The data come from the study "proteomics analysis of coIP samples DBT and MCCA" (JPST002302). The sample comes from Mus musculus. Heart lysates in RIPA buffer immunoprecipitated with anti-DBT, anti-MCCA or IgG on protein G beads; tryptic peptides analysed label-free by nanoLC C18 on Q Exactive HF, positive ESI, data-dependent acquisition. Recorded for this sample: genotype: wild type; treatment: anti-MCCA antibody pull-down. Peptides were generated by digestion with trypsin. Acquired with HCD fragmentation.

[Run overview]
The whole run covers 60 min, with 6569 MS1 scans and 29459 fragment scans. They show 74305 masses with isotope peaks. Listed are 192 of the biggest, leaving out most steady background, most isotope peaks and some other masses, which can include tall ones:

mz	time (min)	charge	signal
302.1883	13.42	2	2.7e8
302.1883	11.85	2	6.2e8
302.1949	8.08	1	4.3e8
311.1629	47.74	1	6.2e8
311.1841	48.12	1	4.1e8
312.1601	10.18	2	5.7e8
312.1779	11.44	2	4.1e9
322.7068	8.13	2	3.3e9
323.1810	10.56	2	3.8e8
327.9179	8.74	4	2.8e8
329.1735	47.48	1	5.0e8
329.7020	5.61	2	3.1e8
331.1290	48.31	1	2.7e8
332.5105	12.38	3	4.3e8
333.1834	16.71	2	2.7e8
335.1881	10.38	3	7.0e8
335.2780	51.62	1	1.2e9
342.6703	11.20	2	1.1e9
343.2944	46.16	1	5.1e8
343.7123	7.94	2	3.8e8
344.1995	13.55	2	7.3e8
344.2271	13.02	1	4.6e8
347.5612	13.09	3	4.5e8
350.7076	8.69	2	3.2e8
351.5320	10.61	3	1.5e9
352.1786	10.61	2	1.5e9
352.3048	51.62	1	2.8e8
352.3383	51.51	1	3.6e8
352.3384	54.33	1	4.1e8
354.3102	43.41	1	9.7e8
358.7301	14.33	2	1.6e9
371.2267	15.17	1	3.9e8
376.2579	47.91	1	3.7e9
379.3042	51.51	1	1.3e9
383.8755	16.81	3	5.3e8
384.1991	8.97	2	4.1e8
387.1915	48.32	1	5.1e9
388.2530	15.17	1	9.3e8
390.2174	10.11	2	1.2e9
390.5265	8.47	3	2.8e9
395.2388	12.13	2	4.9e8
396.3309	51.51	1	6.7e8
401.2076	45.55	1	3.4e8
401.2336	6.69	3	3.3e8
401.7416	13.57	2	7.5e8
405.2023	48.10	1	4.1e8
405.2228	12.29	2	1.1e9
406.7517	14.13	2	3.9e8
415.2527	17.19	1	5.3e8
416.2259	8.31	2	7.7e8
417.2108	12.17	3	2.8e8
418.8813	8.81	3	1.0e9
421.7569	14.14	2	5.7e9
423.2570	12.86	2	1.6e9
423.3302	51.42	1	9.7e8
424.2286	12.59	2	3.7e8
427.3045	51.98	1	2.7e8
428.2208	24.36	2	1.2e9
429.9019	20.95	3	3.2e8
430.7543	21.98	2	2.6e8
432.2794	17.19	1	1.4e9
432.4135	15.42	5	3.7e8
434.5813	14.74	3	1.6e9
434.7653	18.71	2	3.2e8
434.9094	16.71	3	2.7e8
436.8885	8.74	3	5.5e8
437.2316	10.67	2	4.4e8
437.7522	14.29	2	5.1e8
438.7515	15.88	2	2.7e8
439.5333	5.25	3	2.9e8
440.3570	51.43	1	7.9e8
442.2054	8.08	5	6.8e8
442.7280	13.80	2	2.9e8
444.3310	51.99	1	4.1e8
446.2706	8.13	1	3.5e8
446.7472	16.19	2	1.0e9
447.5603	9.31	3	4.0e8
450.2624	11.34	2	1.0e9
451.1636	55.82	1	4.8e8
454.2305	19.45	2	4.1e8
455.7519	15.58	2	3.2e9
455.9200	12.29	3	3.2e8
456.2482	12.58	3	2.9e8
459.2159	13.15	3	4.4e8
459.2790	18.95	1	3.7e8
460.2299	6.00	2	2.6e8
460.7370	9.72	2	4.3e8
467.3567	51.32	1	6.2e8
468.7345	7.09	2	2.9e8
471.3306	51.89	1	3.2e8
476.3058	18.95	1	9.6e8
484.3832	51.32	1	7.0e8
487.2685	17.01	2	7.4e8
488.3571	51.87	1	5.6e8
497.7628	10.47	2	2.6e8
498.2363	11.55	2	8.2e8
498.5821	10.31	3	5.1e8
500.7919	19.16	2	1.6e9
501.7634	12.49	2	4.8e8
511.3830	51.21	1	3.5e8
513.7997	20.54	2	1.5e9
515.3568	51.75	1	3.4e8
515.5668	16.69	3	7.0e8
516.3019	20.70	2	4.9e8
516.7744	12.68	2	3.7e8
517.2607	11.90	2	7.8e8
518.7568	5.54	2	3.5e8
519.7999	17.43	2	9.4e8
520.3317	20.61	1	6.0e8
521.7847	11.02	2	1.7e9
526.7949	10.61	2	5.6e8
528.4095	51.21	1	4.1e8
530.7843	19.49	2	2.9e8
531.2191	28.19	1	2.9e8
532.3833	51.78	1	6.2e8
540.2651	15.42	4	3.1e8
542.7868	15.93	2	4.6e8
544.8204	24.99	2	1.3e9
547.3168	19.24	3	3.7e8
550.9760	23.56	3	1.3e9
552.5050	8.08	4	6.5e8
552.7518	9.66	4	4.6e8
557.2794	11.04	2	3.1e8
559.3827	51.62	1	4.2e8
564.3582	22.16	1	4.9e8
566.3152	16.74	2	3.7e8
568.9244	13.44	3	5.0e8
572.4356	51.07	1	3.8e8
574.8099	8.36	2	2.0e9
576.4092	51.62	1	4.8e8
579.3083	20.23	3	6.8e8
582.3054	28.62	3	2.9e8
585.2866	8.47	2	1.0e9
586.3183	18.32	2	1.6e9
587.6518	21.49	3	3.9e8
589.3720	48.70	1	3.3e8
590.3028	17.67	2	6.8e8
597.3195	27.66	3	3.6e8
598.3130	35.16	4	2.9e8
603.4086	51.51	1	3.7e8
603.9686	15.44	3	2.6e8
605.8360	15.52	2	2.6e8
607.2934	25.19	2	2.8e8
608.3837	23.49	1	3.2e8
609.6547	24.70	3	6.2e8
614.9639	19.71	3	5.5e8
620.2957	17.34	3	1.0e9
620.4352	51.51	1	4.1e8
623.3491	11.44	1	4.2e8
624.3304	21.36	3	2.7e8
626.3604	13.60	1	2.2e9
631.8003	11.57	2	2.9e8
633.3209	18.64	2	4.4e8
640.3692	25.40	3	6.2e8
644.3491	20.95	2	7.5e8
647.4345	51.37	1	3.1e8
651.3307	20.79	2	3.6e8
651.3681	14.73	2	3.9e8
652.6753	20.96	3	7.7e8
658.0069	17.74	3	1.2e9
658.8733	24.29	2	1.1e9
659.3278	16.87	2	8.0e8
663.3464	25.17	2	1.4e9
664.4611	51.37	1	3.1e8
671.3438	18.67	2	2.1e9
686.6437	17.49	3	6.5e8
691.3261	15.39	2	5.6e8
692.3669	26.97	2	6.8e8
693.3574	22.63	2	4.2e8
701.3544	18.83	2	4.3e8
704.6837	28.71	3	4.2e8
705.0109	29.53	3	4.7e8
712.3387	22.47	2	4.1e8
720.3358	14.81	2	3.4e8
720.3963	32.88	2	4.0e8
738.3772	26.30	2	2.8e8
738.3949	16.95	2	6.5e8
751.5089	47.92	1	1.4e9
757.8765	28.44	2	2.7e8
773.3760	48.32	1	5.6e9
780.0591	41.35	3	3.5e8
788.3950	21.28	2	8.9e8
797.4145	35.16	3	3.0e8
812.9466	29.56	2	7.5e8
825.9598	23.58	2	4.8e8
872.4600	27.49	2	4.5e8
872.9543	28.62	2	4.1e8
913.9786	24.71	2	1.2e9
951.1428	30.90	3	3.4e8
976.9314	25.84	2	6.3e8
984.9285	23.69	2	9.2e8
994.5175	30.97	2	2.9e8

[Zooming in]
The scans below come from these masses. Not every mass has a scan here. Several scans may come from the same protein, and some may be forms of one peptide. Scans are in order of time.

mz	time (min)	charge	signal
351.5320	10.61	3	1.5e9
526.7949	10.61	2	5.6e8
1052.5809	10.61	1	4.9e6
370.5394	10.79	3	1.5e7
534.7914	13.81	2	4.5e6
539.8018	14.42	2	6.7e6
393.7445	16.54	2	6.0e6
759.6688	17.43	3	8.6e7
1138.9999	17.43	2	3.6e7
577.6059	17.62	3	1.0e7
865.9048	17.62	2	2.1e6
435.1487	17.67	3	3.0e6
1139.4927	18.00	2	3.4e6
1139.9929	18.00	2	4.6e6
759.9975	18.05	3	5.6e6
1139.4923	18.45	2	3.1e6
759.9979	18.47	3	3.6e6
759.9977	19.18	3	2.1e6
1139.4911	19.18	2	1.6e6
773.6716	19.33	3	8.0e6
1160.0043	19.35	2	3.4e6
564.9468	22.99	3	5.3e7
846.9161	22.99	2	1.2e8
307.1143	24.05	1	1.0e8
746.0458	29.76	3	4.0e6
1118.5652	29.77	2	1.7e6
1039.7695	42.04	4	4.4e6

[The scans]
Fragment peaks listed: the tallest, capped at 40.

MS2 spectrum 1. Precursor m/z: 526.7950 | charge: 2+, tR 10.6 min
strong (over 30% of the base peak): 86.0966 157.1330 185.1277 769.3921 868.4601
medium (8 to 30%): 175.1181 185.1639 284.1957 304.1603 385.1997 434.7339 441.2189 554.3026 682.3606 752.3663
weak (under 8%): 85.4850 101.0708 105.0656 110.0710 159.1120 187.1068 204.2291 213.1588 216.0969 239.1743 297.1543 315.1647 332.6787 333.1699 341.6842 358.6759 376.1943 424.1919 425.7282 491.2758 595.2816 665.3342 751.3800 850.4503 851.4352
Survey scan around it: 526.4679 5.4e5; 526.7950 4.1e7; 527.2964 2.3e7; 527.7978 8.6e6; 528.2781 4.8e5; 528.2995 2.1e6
Fragment matches:
175.12 y1+ +R
304.16 y2+ +E
441.22 y3+ +H
554.30 y4+ +L
682.36 y5+ +Q
341.68 y5++
769.39 y6+ +S
385.20 y6++
868.46 y7+ +V
434.73 y7++
491.28 y8++ +L
185.13 b2+ +AL
284.20 b3+ +V
424.19 y3-NH3+
665.33 y5-NH3+
332.68 y5-H2O++
333.17 y5-NH3++
751.38 y6-H2O+
752.37 y6-NH3+
376.19 y6-H2O++
850.45 y7-H2O+
851.44 y7-NH3+
425.73 y7-H2O++
157.13 a2+
159.11 VS-CO internal
185.16 LV-CO internal
187.11 VS internal
213.16 LV internal
216.10 SQ internal
297.15 VSQ-H2O internal
315.16 VSQ internal
86.10 imm(L/I)
101.07 imm(Q)
110.07 imm(H)
Proposed sequence: ALVSQLHER, probability 0.99
Protein: Methylcrotonoyl-CoA carboxylase beta chain, mitochondrial (Mccc2, Q3ULD5)

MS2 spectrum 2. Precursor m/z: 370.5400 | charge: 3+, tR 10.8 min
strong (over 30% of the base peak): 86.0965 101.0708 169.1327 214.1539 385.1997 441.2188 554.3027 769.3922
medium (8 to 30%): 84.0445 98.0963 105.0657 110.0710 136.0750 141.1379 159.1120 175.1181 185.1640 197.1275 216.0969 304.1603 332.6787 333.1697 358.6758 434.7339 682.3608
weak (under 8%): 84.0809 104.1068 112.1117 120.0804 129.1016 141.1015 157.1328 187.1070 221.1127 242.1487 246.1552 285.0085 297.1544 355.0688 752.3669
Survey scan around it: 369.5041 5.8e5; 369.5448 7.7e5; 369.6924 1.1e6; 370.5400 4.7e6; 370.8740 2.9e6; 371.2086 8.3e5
Relative to scan 1, the neutral mass is about 57.02 Da heavier. The peaks in common include that scan's y1+, y2+, y3+, y4+, y5+, y6+, y6++ and y7++. Shifted by that mass: that scan's b2+ to 242.15.
Fragment matches:
175.12 y1+ +R
304.16 y2+ +E
441.22 y3+ +H
221.11 y3++
554.30 y4+ +L
682.36 y5+ +Q
769.39 y6+ +S
385.20 y6++
434.73 y7++ +V
242.15 b2+ +[Carbamidomethyl]-AL
332.68 y5-H2O++
333.17 y5-NH3++
752.37 y6-NH3+
101.07 a1+
214.15 a2+
159.11 VS-CO internal
187.11 VS internal
216.10 SQ internal
84.04 imm(E-H2O)
86.10 imm(L/I)
110.07 imm(H)
Proposed sequence: [Carbamidomethyl]-ALVSQLHER, probability 0.70 / anything else, probability 0.30
Protein: Methylcrotonoyl-CoA carboxylase beta chain, mitochondrial (Mccc2, Q3ULD5), if the peptide is right

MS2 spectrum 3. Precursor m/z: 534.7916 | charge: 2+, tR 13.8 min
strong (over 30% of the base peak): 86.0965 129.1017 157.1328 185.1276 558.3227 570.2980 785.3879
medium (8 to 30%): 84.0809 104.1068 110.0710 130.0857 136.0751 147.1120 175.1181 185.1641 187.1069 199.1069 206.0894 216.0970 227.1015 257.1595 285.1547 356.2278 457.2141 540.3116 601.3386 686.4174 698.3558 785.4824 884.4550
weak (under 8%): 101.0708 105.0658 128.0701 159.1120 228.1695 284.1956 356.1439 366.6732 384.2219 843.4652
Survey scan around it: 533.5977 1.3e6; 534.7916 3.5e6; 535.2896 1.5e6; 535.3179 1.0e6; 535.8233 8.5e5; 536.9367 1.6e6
Compared with scan 1, the neutral mass is about 15.99 Da heavier. Shared peaks include scan 1's b2+, b3+ and y1+. Shifted by that mass: that scan's y3+ to 457.21, y4+ to 570.30, y5+ to 698.36, y6+ to 785.39, y7+ to 884.46.
Fragment matches:
175.12 y1+ +R
457.21 y3+ +H[Oxidation]E
570.30 y4+ +L
698.36 y5+ +Q
785.39 y6+ +S
884.46 y7+ +V
185.13 b2+ +AL
284.20 b3+ +V
157.13 a2+
159.11 VS-CO internal
187.11 VS internal
216.10 SQ internal
86.10 imm(L/I)
101.07 imm(Q)
110.07 imm(H)
Proposed sequence: ALVSQLH[Oxidation]ER, probability 0.75 / anything else, probability 0.25
Protein: Methylcrotonoyl-CoA carboxylase beta chain, mitochondrial (Mccc2, Q3ULD5), if the peptide is right

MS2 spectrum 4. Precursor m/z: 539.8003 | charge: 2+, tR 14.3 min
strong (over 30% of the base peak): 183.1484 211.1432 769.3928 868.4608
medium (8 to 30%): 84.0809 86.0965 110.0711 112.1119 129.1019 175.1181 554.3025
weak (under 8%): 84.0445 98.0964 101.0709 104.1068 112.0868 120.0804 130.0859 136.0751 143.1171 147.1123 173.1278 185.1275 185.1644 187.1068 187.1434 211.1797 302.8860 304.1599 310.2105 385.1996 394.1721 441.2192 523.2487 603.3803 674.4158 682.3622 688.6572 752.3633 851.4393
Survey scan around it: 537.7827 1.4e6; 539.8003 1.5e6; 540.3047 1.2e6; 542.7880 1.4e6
Against scan 1, this peptide measures about 26.01 Da heavier. Shared peaks include scan 1's y1+, y2+, y3+, y4+, y5+, y6+, y6++ and y7+. Shifted by that mass: scan 1's b2+ to 211.14, b3+ to 310.21.
Fragment matches:
175.12 y1+ +R
304.16 y2+ +E
441.22 y3+ +H
554.30 y4+ +L
682.36 y5+ +Q
769.39 y6+ +S
385.20 y6++
868.46 y7+ +V
211.14 b2+ +[Delta:H(2)C(2)]-AL
310.21 b3+ +V
752.36 y6-NH3+
851.44 y7-NH3+
183.15 a2+
187.11 VS internal
84.04 imm(E-H2O)
86.10 imm(L/I)
101.07 imm(Q)
110.07 imm(H)
112.09 imm(R-NH3)
Proposed sequence: [Delta:H(2)C(2)]-ALVSQLHER, probability 0.75 / anything else, probability 0.25
Protein: Methylcrotonoyl-CoA carboxylase beta chain, mitochondrial (Mccc2, Q3ULD5), if the peptide is right

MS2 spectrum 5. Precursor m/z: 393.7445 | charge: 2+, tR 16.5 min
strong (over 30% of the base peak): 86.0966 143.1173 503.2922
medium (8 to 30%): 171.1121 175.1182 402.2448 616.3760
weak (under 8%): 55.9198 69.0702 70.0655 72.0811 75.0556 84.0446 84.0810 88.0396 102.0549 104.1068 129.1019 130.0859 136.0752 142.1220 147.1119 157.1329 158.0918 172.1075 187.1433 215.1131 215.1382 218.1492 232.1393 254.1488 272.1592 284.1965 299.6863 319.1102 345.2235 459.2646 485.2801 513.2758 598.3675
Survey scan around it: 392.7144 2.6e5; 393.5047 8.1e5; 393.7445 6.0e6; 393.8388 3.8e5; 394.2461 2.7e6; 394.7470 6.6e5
Fragment matches:
175.12 y1+ +R
232.14 y2+ +G
345.22 y3+ +I
402.24 y4+ +G
503.29 y5+ +T
616.38 y6+ +I
171.11 b1+ +[Carbamidomethyl]-I
284.20 b2+ +I
158.09 y1-NH3+
215.11 y2-NH3+
485.28 y5-H2O+
598.37 y6-H2O+
299.69 y6-H2O++
143.12 a1+
187.14 IT-CO internal
215.14 IT internal
254.15 ITG-H2O internal
272.16 ITG internal
86.10 imm(L/I)
Proposed sequence: [Carbamidomethyl]-IITGIGR, probability 0.90
Protein: Methylcrotonoyl-CoA carboxylase beta chain, mitochondrial (Mccc2, Q3ULD5) (or a close relative)

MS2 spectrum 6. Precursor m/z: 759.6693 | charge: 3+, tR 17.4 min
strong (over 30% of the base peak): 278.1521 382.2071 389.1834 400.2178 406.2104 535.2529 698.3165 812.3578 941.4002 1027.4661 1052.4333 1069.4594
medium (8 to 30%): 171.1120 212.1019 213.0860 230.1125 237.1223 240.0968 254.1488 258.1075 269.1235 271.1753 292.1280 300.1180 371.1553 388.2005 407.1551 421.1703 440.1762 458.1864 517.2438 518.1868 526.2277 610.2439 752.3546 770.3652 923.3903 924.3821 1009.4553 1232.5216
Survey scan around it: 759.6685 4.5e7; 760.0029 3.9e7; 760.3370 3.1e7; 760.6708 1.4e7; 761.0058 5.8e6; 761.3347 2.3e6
Fragment matches:
278.15 y2+ +MK
406.21 y3+ +Q
535.25 y4+ +E
698.32 y5+ +Y
812.36 y6+ +N
941.40 y7+ +E
1069.46 y8+ +Q
1232.52 y9+ +Y
171.11 b2+ +LG
400.22 b4+ +TQ
770.37 b8+
388.20 y3-H2O+
389.18 y3-NH3+
517.24 y4-H2O+
923.39 y7-H2O+
924.38 y7-NH3+
1052.43 y8-NH3+
526.23 y8-H2O++
254.15 b3-H2O+
382.21 b4-H2O+
752.35 b8-H2O+
1027.47 b11-H2O+
212.10 TQ-H2O internal
213.09 PD internal
230.11 TQ internal
240.10 QE-H2O internal
258.11 QE internal
292.13 YQ internal
300.12 PDS internal
371.16 PDSA internal
407.16 ENY internal
421.17 YQE internal
458.19 PDSAS internal
Proposed sequence: LGTQPDSASSTYQENYEQMK, probability 0.99
Protein: Methylcrotonoyl-CoA carboxylase beta chain, mitochondrial (Mccc2, Q3ULD5)

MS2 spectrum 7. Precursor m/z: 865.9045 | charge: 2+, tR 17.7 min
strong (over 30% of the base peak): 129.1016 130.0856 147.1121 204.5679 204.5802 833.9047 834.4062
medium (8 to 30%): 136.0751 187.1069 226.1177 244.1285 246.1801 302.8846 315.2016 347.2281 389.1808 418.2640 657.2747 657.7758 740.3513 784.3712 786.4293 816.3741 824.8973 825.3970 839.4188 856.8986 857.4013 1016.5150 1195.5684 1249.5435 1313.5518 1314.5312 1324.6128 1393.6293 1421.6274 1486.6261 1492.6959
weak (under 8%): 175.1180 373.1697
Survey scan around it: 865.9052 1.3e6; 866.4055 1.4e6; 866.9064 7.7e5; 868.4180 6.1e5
Fragment matches:
147.11 y1+ +K
246.18 y2+ +V
347.23 y3+ +T
418.26 y4+ +A
740.35 y7+ +AND[Cation:Na]
839.42 y8+ +V
816.37 y15++
187.11 b2+ +VS
244.13 b3+ +G
1313.55 b12+
129.10 y1-H2O+
130.09 y1-NH3+
1195.57 y11-CH4SO+
1324.61 y12-CH4SO+
784.37 y15-CH4SO++
226.12 b3-H2O+
1249.54 b12-CH4SO+
1421.63 b14-CH4SO+
833.90 parent-CH4SO++
856.90 parent-H2O++
373.17 SGVE internal
834.41 parent-CH4SO++ isotope
857.40 parent-H2O++ isotope
Proposed sequence: VSGVEC[Carbamidomethyl]M[Oxidation]IVANDATVK + a sodium ion in place of a proton (+21.982 Da) (site open), probability 0.90
Protein: Methylcrotonoyl-CoA carboxylase beta chain, mitochondrial (Mccc2, Q3ULD5)

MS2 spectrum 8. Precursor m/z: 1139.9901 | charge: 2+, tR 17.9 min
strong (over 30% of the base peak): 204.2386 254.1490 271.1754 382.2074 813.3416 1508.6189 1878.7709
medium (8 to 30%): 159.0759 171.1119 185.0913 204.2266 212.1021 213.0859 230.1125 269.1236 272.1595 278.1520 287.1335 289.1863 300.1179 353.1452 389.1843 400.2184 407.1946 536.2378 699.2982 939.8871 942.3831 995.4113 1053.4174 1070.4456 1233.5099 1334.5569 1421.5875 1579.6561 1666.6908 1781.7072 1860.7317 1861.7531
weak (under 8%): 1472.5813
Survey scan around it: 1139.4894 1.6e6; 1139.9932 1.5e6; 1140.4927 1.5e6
Fragment matches:
278.15 y2+ +MK
407.19 y3+ +Q[Deamidated]
536.24 y4+ +E
699.30 y5+ +Y
813.34 y6+ +N
942.38 y7+ +E
1070.45 y8+ +Q
1233.51 y9+ +Y
1334.56 y10+ +T
1421.59 y11+ +S
1508.62 y12+ +S
1666.69 y14+ +SA
1781.71 y15+ +D
1878.77 y16+ +P
939.89 y16++
171.11 b2+ +LG
272.16 b3+ +T
400.22 b4+ +Q
389.18 y3-H2O+
1053.42 y8-NH3+
1860.73 y16-H2O+
1861.75 y16-NH3+
995.41 y17-NH3++
254.15 b3-H2O+
382.21 b4-H2O+
159.08 GT internal
185.09 PD-CO internal
212.10 TQ-H2O internal
213.09 PD internal
230.11 TQ internal
269.12 GTQ-H2O internal
287.13 GTQ internal
300.12 PDS internal
Proposed sequence: LGTQPDSASSTYQENYEQ[Deamidated]MK via the M+1 peak, probability 0.90
Protein: Methylcrotonoyl-CoA carboxylase beta chain, mitochondrial (Mccc2, Q3ULD5)

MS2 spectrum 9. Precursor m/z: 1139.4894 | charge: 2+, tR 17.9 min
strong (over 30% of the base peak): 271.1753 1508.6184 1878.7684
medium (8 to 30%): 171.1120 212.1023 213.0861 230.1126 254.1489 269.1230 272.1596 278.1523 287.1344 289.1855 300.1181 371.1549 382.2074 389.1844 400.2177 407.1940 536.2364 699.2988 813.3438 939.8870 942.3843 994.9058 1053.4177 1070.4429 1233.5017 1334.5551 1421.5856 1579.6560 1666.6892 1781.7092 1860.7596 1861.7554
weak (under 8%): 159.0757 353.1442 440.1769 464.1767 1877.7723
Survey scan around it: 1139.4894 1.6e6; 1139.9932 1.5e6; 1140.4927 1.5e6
Compared with scan 6, this peptide measures about 0.98 Da heavier. Recurring here: scan 6's b2+, b4+ and y2+. Shifted by that mass: scan 6's y3+ to 407.19, y4+ to 536.24, y5+ to 699.30, y6+ to 813.34, y7+ to 942.38.
Fragment matches:
278.15 y2+ +MK
407.19 y3+ +Q[Deamidated]
536.24 y4+ +E
699.30 y5+ +Y
813.34 y6+ +N
942.38 y7+ +E
1070.44 y8+ +Q
1233.50 y9+ +Y
1334.56 y10+ +T
1421.59 y11+ +S
1508.62 y12+ +S
1666.69 y14+ +SA
1781.71 y15+ +D
1878.77 y16+ +P
939.89 y16++
171.11 b2+ +LG
272.16 b3+ +T
400.22 b4+ +Q
389.18 y3-H2O+
1053.42 y8-NH3+
1860.76 y16-H2O+
994.91 y17-H2O++
254.15 b3-H2O+
382.21 b4-H2O+
159.08 GT internal
212.10 TQ-H2O internal
213.09 PD internal
230.11 TQ internal
269.12 GTQ-H2O internal
287.13 GTQ internal
300.12 PDS internal
371.15 PDSA internal
1861.76 y16-H2O+ isotope
Proposed sequence: LGTQPDSASSTYQENYEQ[Deamidated]MK, probability 0.99
Protein: Methylcrotonoyl-CoA carboxylase beta chain, mitochondrial (Mccc2, Q3ULD5)

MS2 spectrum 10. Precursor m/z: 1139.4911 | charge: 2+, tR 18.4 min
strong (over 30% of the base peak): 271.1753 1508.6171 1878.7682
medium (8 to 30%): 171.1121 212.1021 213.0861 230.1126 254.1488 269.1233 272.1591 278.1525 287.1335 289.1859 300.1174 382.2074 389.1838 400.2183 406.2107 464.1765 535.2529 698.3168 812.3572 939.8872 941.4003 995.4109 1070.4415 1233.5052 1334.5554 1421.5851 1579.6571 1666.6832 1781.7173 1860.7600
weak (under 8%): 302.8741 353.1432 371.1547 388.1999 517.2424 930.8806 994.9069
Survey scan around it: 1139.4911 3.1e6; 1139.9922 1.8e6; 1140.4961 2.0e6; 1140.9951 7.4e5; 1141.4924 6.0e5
The same precursor as scan 9 and at about the same time. A modification may sit on another residue here, which would move the fragments between the two sites. Recurring here: that scan's y9+, y10+, y11+, y12+, y14+, y15+, y16+ and y16++.
Fragment matches:
278.15 y2+ +MK
406.21 y3+ +Q
535.25 y4+ +E
698.32 y5+ +Y
812.36 y6+ +N
941.40 y7+ +E
1070.44 y8+ +Q[Deamidated]
1233.51 y9+ +Y
1334.56 y10+ +T
1421.59 y11+ +S
1508.62 y12+ +S
1579.66 y13+ +A
1666.68 y14+ +S
1781.72 y15+ +D
1878.77 y16+ +P
939.89 y16++
171.11 b2+ +LG
272.16 b3+ +T
400.22 b4+ +Q
388.20 y3-H2O+
389.18 y3-NH3+
517.24 y4-H2O+
1860.76 y16-H2O+
930.88 y16-H2O++
994.91 y17-H2O++
995.41 y17-NH3++
254.15 b3-H2O+
382.21 b4-H2O+
212.10 TQ-H2O internal
213.09 PD internal
230.11 TQ internal
269.12 GTQ-H2O internal
287.13 GTQ internal
300.12 PDS internal
371.15 PDSA internal
Proposed sequence: LGTQPDSASSTYQ[Deamidated]ENYEQMK, probability 0.99
Protein: Methylcrotonoyl-CoA carboxylase beta chain, mitochondrial (Mccc2, Q3ULD5)

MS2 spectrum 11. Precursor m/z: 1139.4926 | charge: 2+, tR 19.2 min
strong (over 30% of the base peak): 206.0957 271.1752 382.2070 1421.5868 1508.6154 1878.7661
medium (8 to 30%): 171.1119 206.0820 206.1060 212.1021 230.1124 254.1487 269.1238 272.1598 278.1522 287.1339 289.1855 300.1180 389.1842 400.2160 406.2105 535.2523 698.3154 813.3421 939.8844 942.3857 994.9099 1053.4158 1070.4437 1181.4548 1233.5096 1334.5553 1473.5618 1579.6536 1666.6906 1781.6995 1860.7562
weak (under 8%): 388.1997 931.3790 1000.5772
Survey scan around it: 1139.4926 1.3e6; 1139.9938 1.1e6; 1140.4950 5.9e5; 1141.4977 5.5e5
Same precursor as scan 10. A modification may sit on another residue here, which would move the fragments between the two sites. Recurring here: that scan's y10+, y11+, y12+, y13+, y14+, y15+, y16+ and y16++.
Fragment matches:
278.15 y2+ +MK
406.21 y3+ +Q
535.25 y4+ +E
698.32 y5+ +Y
813.34 y6+ +N[Deamidated]
942.39 y7+ +E
1070.44 y8+ +Q
1233.51 y9+ +Y
1334.56 y10+ +T
1421.59 y11+ +S
1508.62 y12+ +S
1579.65 y13+ +A
1666.69 y14+ +S
1781.70 y15+ +D
1878.77 y16+ +P
939.88 y16++
171.11 b2+ +LG
272.16 b3+ +T
400.22 b4+ +Q
388.20 y3-H2O+
389.18 y3-NH3+
1053.42 y8-NH3+
1860.76 y16-H2O+
931.38 y16-NH3++
994.91 y17-H2O++
254.15 b3-H2O+
382.21 b4-H2O+
212.10 TQ-H2O internal
230.11 TQ internal
269.12 GTQ-H2O internal
287.13 GTQ internal
300.12 PDS internal
Proposed sequence: LGTQPDSASSTYQEN[Deamidated]YEQMK, probability 0.99
Protein: Methylcrotonoyl-CoA carboxylase beta chain, mitochondrial (Mccc2, Q3ULD5)

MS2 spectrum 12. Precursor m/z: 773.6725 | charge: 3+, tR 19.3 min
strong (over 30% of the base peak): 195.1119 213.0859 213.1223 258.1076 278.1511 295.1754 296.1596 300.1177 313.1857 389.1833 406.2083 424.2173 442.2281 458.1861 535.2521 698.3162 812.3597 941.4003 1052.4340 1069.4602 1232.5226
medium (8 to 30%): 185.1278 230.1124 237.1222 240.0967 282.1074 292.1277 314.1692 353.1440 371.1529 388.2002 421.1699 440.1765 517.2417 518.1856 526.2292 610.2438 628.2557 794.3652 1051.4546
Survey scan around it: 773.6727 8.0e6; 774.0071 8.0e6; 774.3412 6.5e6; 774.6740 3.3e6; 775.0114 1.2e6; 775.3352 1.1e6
Relative to scan 6, this peptide measures about 42.01 Da heavier. Shared peaks include that scan's y2+, y3+, y4+, y5+, y6+, y7+, y8+ and y9+. Moved by the same mass: that scan's b2+ to 213.12, b4+ to 442.23.
Fragment matches:
278.15 y2+ +MK
406.21 y3+ +Q
535.25 y4+ +E
698.32 y5+ +Y
812.36 y6+ +N
941.40 y7+ +E
1069.46 y8+ +Q
1232.52 y9+ +Y
213.12 b2+ +[Acetyl]-LG
314.17 b3+ +T
442.23 b4+ +Q
388.20 y3-H2O+
389.18 y3-NH3+
517.24 y4-H2O+
1051.45 y8-H2O+
1052.43 y8-NH3+
526.23 y8-H2O++
195.11 b2-H2O+
296.16 b3-H2O+
424.22 b4-H2O+
794.37 b8-H2O+
185.13 a2+
213.09 PD internal
230.11 TQ internal
240.10 QE-H2O internal
258.11 QE internal
282.11 PDS-H2O internal
292.13 YQ internal
300.12 PDS internal
371.15 PDSA internal
421.17 YQE internal
458.19 PDSAS internal
Proposed sequence: [Acetyl]-LGTQPDSASSTYQENYEQMK, probability 0.90
Protein: Methylcrotonoyl-CoA carboxylase beta chain, mitochondrial (Mccc2, Q3ULD5)

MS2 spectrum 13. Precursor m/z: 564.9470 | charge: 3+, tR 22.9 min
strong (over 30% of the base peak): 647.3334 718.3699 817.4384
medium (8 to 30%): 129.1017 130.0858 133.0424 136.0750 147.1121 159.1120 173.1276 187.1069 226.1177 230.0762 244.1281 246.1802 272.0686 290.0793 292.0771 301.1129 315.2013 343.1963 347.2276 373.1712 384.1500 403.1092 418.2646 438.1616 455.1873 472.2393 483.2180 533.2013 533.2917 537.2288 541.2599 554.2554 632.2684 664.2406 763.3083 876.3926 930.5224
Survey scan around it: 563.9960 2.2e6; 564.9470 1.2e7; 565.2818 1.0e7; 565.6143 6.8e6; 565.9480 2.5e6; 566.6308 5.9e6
Compared with scan 7, the neutral mass is about 37.98 Da lighter. The peaks in common include that scan's b2+, b3+, y1+, y2+, y3+ and y4+.
Fragment matches:
147.11 y1+ +K
246.18 y2+ +V
347.23 y3+ +T
418.26 y4+ +A
533.29 y5+ +D
647.33 y6+ +N
718.37 y7+ +A
817.44 y8+ +V
930.52 y9+ +I
187.11 b2+ +VS
244.13 b3+ +G
343.20 b4+ +V
472.24 b5+ +E
632.27 b6+ +C[Carbamidomethyl]
763.31 b7+ +M
876.39 b8+ +I
129.10 y1-H2O+
130.09 y1-NH3+
226.12 b3-H2O+
159.11 a2+
315.20 a4+
230.08 ND internal
272.07 EC[Carbamidomethyl]-H2O internal
290.08 EC[Carbamidomethyl] internal
292.08 C[Carbamidomethyl]M internal
301.11 AND internal
373.17 SGVE internal
133.04 imm(C(cam))
Proposed sequence: VSGVEC[Carbamidomethyl]MIVANDATVK, probability 0.99
Protein: Methylcrotonoyl-CoA carboxylase beta chain, mitochondrial (Mccc2, Q3ULD5)

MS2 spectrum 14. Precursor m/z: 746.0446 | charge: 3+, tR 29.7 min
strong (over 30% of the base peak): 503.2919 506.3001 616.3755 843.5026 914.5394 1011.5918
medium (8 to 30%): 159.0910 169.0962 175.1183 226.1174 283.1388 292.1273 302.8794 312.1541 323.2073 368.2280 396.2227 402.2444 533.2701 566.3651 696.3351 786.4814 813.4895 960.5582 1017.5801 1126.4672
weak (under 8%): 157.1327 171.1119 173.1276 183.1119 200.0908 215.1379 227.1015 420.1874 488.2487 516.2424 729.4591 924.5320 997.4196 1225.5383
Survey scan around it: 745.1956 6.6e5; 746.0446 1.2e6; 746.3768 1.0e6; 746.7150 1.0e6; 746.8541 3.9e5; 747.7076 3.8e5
Compared with scan 5, this peptide measures about 1449.64 Da heavier. Recurring here: scan 5's y1+, y4+, y5+ and y6+.
Fragment matches:
175.12 y1+ +R
402.24 y4+ +GIG
503.29 y5+ +T
616.38 y6+ +I
729.46 y7+ +I
786.48 y8+ +G
843.50 y9+ +G
914.54 y10+ +A
1011.59 y11+ +P
506.30 y11++
292.13 b3+ +AGY
420.19 b4+ +Q
533.27 b5+ +L
696.34 b6+ +Y
997.42 b9+ +GDE
1126.47 b10+ +E
1225.54 b11+ +V
516.24 b5-NH3+
169.10 PA internal
171.11 GI internal
215.14 IT internal
226.12 PAG internal
283.14 PAGG internal
396.22 PAGGI internal
Proposed sequence: AGYQLYGDEEVPAGGIITGIGR, probability 0.99
Protein: Methylcrotonoyl-CoA carboxylase beta chain, mitochondrial (Mccc2, Q3ULD5)

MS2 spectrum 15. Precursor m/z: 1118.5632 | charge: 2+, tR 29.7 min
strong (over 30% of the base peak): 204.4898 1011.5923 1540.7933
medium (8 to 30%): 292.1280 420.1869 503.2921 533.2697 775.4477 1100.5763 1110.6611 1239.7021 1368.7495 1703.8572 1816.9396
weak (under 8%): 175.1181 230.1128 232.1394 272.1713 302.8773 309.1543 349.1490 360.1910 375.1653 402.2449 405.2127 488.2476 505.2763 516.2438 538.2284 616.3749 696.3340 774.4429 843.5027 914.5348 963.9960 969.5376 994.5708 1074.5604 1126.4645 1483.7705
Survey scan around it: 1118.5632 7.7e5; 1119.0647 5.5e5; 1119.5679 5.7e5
Same neutral mass as scan 14, at another charge and at about the same time. Recurring here: that scan's b10+, y1+, y4+, y5+, y6+, y9+, y10+ and y11+.
Fragment matches:
175.12 y1+ +R
232.14 y2+ +G
402.24 y4+ +GI
503.29 y5+ +T
616.37 y6+ +I
843.50 y9+ +GGI
914.53 y10+ +A
1011.59 y11+ +P
1110.66 y12+ +V
1239.70 y13+ +E
1368.75 y14+ +E
1483.77 y15+ +D
1540.79 y16+ +G
1703.86 y17+ +Y
1816.94 y18+ +L
292.13 b3+ +AGY
420.19 b4+ +Q
533.27 b5+ +L
696.33 b6+ +Y
1126.46 b10+
994.57 y11-NH3+
964.00 y19-H2O++
516.24 b5-NH3+
505.28 a5+
349.15 GYQ internal
405.21 YQL internal
Proposed sequence: AGYQLYGDEEVPAGGIITGIGR, probability 0.99
Protein: Methylcrotonoyl-CoA carboxylase beta chain, mitochondrial (Mccc2, Q3ULD5)

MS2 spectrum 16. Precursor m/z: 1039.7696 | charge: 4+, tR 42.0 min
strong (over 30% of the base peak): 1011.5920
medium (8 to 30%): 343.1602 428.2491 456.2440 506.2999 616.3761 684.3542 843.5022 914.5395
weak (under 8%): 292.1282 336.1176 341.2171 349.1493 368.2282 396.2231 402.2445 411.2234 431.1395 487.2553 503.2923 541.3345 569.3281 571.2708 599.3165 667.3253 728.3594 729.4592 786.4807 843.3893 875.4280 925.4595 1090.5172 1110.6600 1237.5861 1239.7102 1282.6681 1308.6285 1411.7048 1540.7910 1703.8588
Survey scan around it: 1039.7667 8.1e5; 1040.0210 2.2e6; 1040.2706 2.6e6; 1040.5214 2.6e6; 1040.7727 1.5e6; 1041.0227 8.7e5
Relative to scan 14, the neutral mass is about 1919.94 Da heavier. The peaks in common include scan 14's y5+, y6+, y7+, y8+, y9+, y10+, y11+ and y11++.
Fragment matches:
402.24 y4+
503.29 y5+ +T
616.38 y6+ +I
729.46 y7+ +I
786.48 y8+ +G
843.50 y9+ +G
914.54 y10+ +A
1011.59 y11+ +P
506.30 y11++
1110.66 y12+ +V
1239.71 y13+ +E
1540.79 y16+ +GDE
1703.86 y17+ +Y
343.16 b3+ +IDN
456.24 b4+ +L
569.33 b5+ +I
684.35 b6+ +D
925.46 b9+ +PGS
1282.67 b12+ +PFL
1411.70 b13+ +E
667.33 b6-NH3+
428.25 a4+
541.33 a5+
292.13 YQ internal
336.12 YGD internal
341.22 NLI internal
349.15 GYQ internal
396.22 PAGGI internal
431.14 GDEE internal
487.26 PFLE internal
599.32 PGSPFL internal
Proposed sequence: IDNLIDPGSPFLEFSQFAGYQLYGDEEVPAGGIITGIGR, probability 0.99
Protein: Methylcrotonoyl-CoA carboxylase beta chain, mitochondrial (Mccc2, Q3ULD5)

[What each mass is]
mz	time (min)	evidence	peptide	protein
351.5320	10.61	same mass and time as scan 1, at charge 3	ALVSQLHER	Mccc2
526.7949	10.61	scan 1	ALVSQLHER	Mccc2
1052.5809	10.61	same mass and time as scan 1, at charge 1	ALVSQLHER	Mccc2
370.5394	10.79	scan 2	[Carbamidomethyl]-ALVSQLHER (uncertain)	Mccc2, if the peptide is right
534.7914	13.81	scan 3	ALVSQLH[Oxidation]ER (uncertain)	Mccc2, if the peptide is right
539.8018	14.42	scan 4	[Delta:H(2)C(2)]-ALVSQLHER (uncertain)	Mccc2, if the peptide is right
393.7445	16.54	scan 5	[Carbamidomethyl]-IITGIGR	Mccc2 (or a close relative)
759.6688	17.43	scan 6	LGTQPDSASSTYQENYEQMK	Mccc2
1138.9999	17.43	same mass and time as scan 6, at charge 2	LGTQPDSASSTYQENYEQMK	Mccc2
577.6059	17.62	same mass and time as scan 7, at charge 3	VSGVEC[Carbamidomethyl]M[Oxidation]IVANDATVK + a sodium ion in place of a proton (+21.982 Da) (site open)	Mccc2
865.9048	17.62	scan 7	VSGVEC[Carbamidomethyl]M[Oxidation]IVANDATVK with a sodium ion in place of a proton (+21.982 Da) (unlocalised)	Mccc2
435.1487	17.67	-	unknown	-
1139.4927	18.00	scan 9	LGTQPDSASSTYQENYEQ[Deamidated]MK	Mccc2
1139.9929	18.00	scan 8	LGTQPDSASSTYQENYEQ[Deamidated]MK via the M+1 peak	Mccc2
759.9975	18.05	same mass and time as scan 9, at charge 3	LGTQPDSASSTYQENYEQ[Deamidated]MK	Mccc2
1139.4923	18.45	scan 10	LGTQPDSASSTYQ[Deamidated]ENYEQMK	Mccc2
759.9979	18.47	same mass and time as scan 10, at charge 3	LGTQPDSASSTYQ[Deamidated]ENYEQMK	Mccc2
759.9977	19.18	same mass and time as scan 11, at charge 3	LGTQPDSASSTYQEN[Deamidated]YEQMK	Mccc2
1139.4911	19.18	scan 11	LGTQPDSASSTYQEN[Deamidated]YEQMK	Mccc2
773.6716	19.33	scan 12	[Acetyl]-LGTQPDSASSTYQENYEQMK	Mccc2
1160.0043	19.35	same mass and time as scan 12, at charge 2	[Acetyl]-LGTQPDSASSTYQENYEQMK	Mccc2
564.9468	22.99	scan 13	VSGVEC[Carbamidomethyl]MIVANDATVK	Mccc2
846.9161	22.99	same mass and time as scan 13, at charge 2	VSGVEC[Carbamidomethyl]MIVANDATVK	Mccc2
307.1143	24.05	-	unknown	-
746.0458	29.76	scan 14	AGYQLYGDEEVPAGGIITGIGR	Mccc2
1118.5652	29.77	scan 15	AGYQLYGDEEVPAGGIITGIGR	Mccc2
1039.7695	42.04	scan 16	IDNLIDPGSPFLEFSQFAGYQLYGDEEVPAGGIITGIGR	Mccc2

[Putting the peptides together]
- Scans 1, 5, 6, 7, 8, 9, 10, 11, 12, 13, 14, 15 and 16: 6 peptides of Methylcrotonoyl-CoA carboxylase beta chain, mitochondrial (Mccc2, Q3ULD5). These scans cover residues 31-59 and 87-141 of its 563 residues. 1 of the peptides could also come from a close relative. Scans 2, 3 and 4 may belong here too.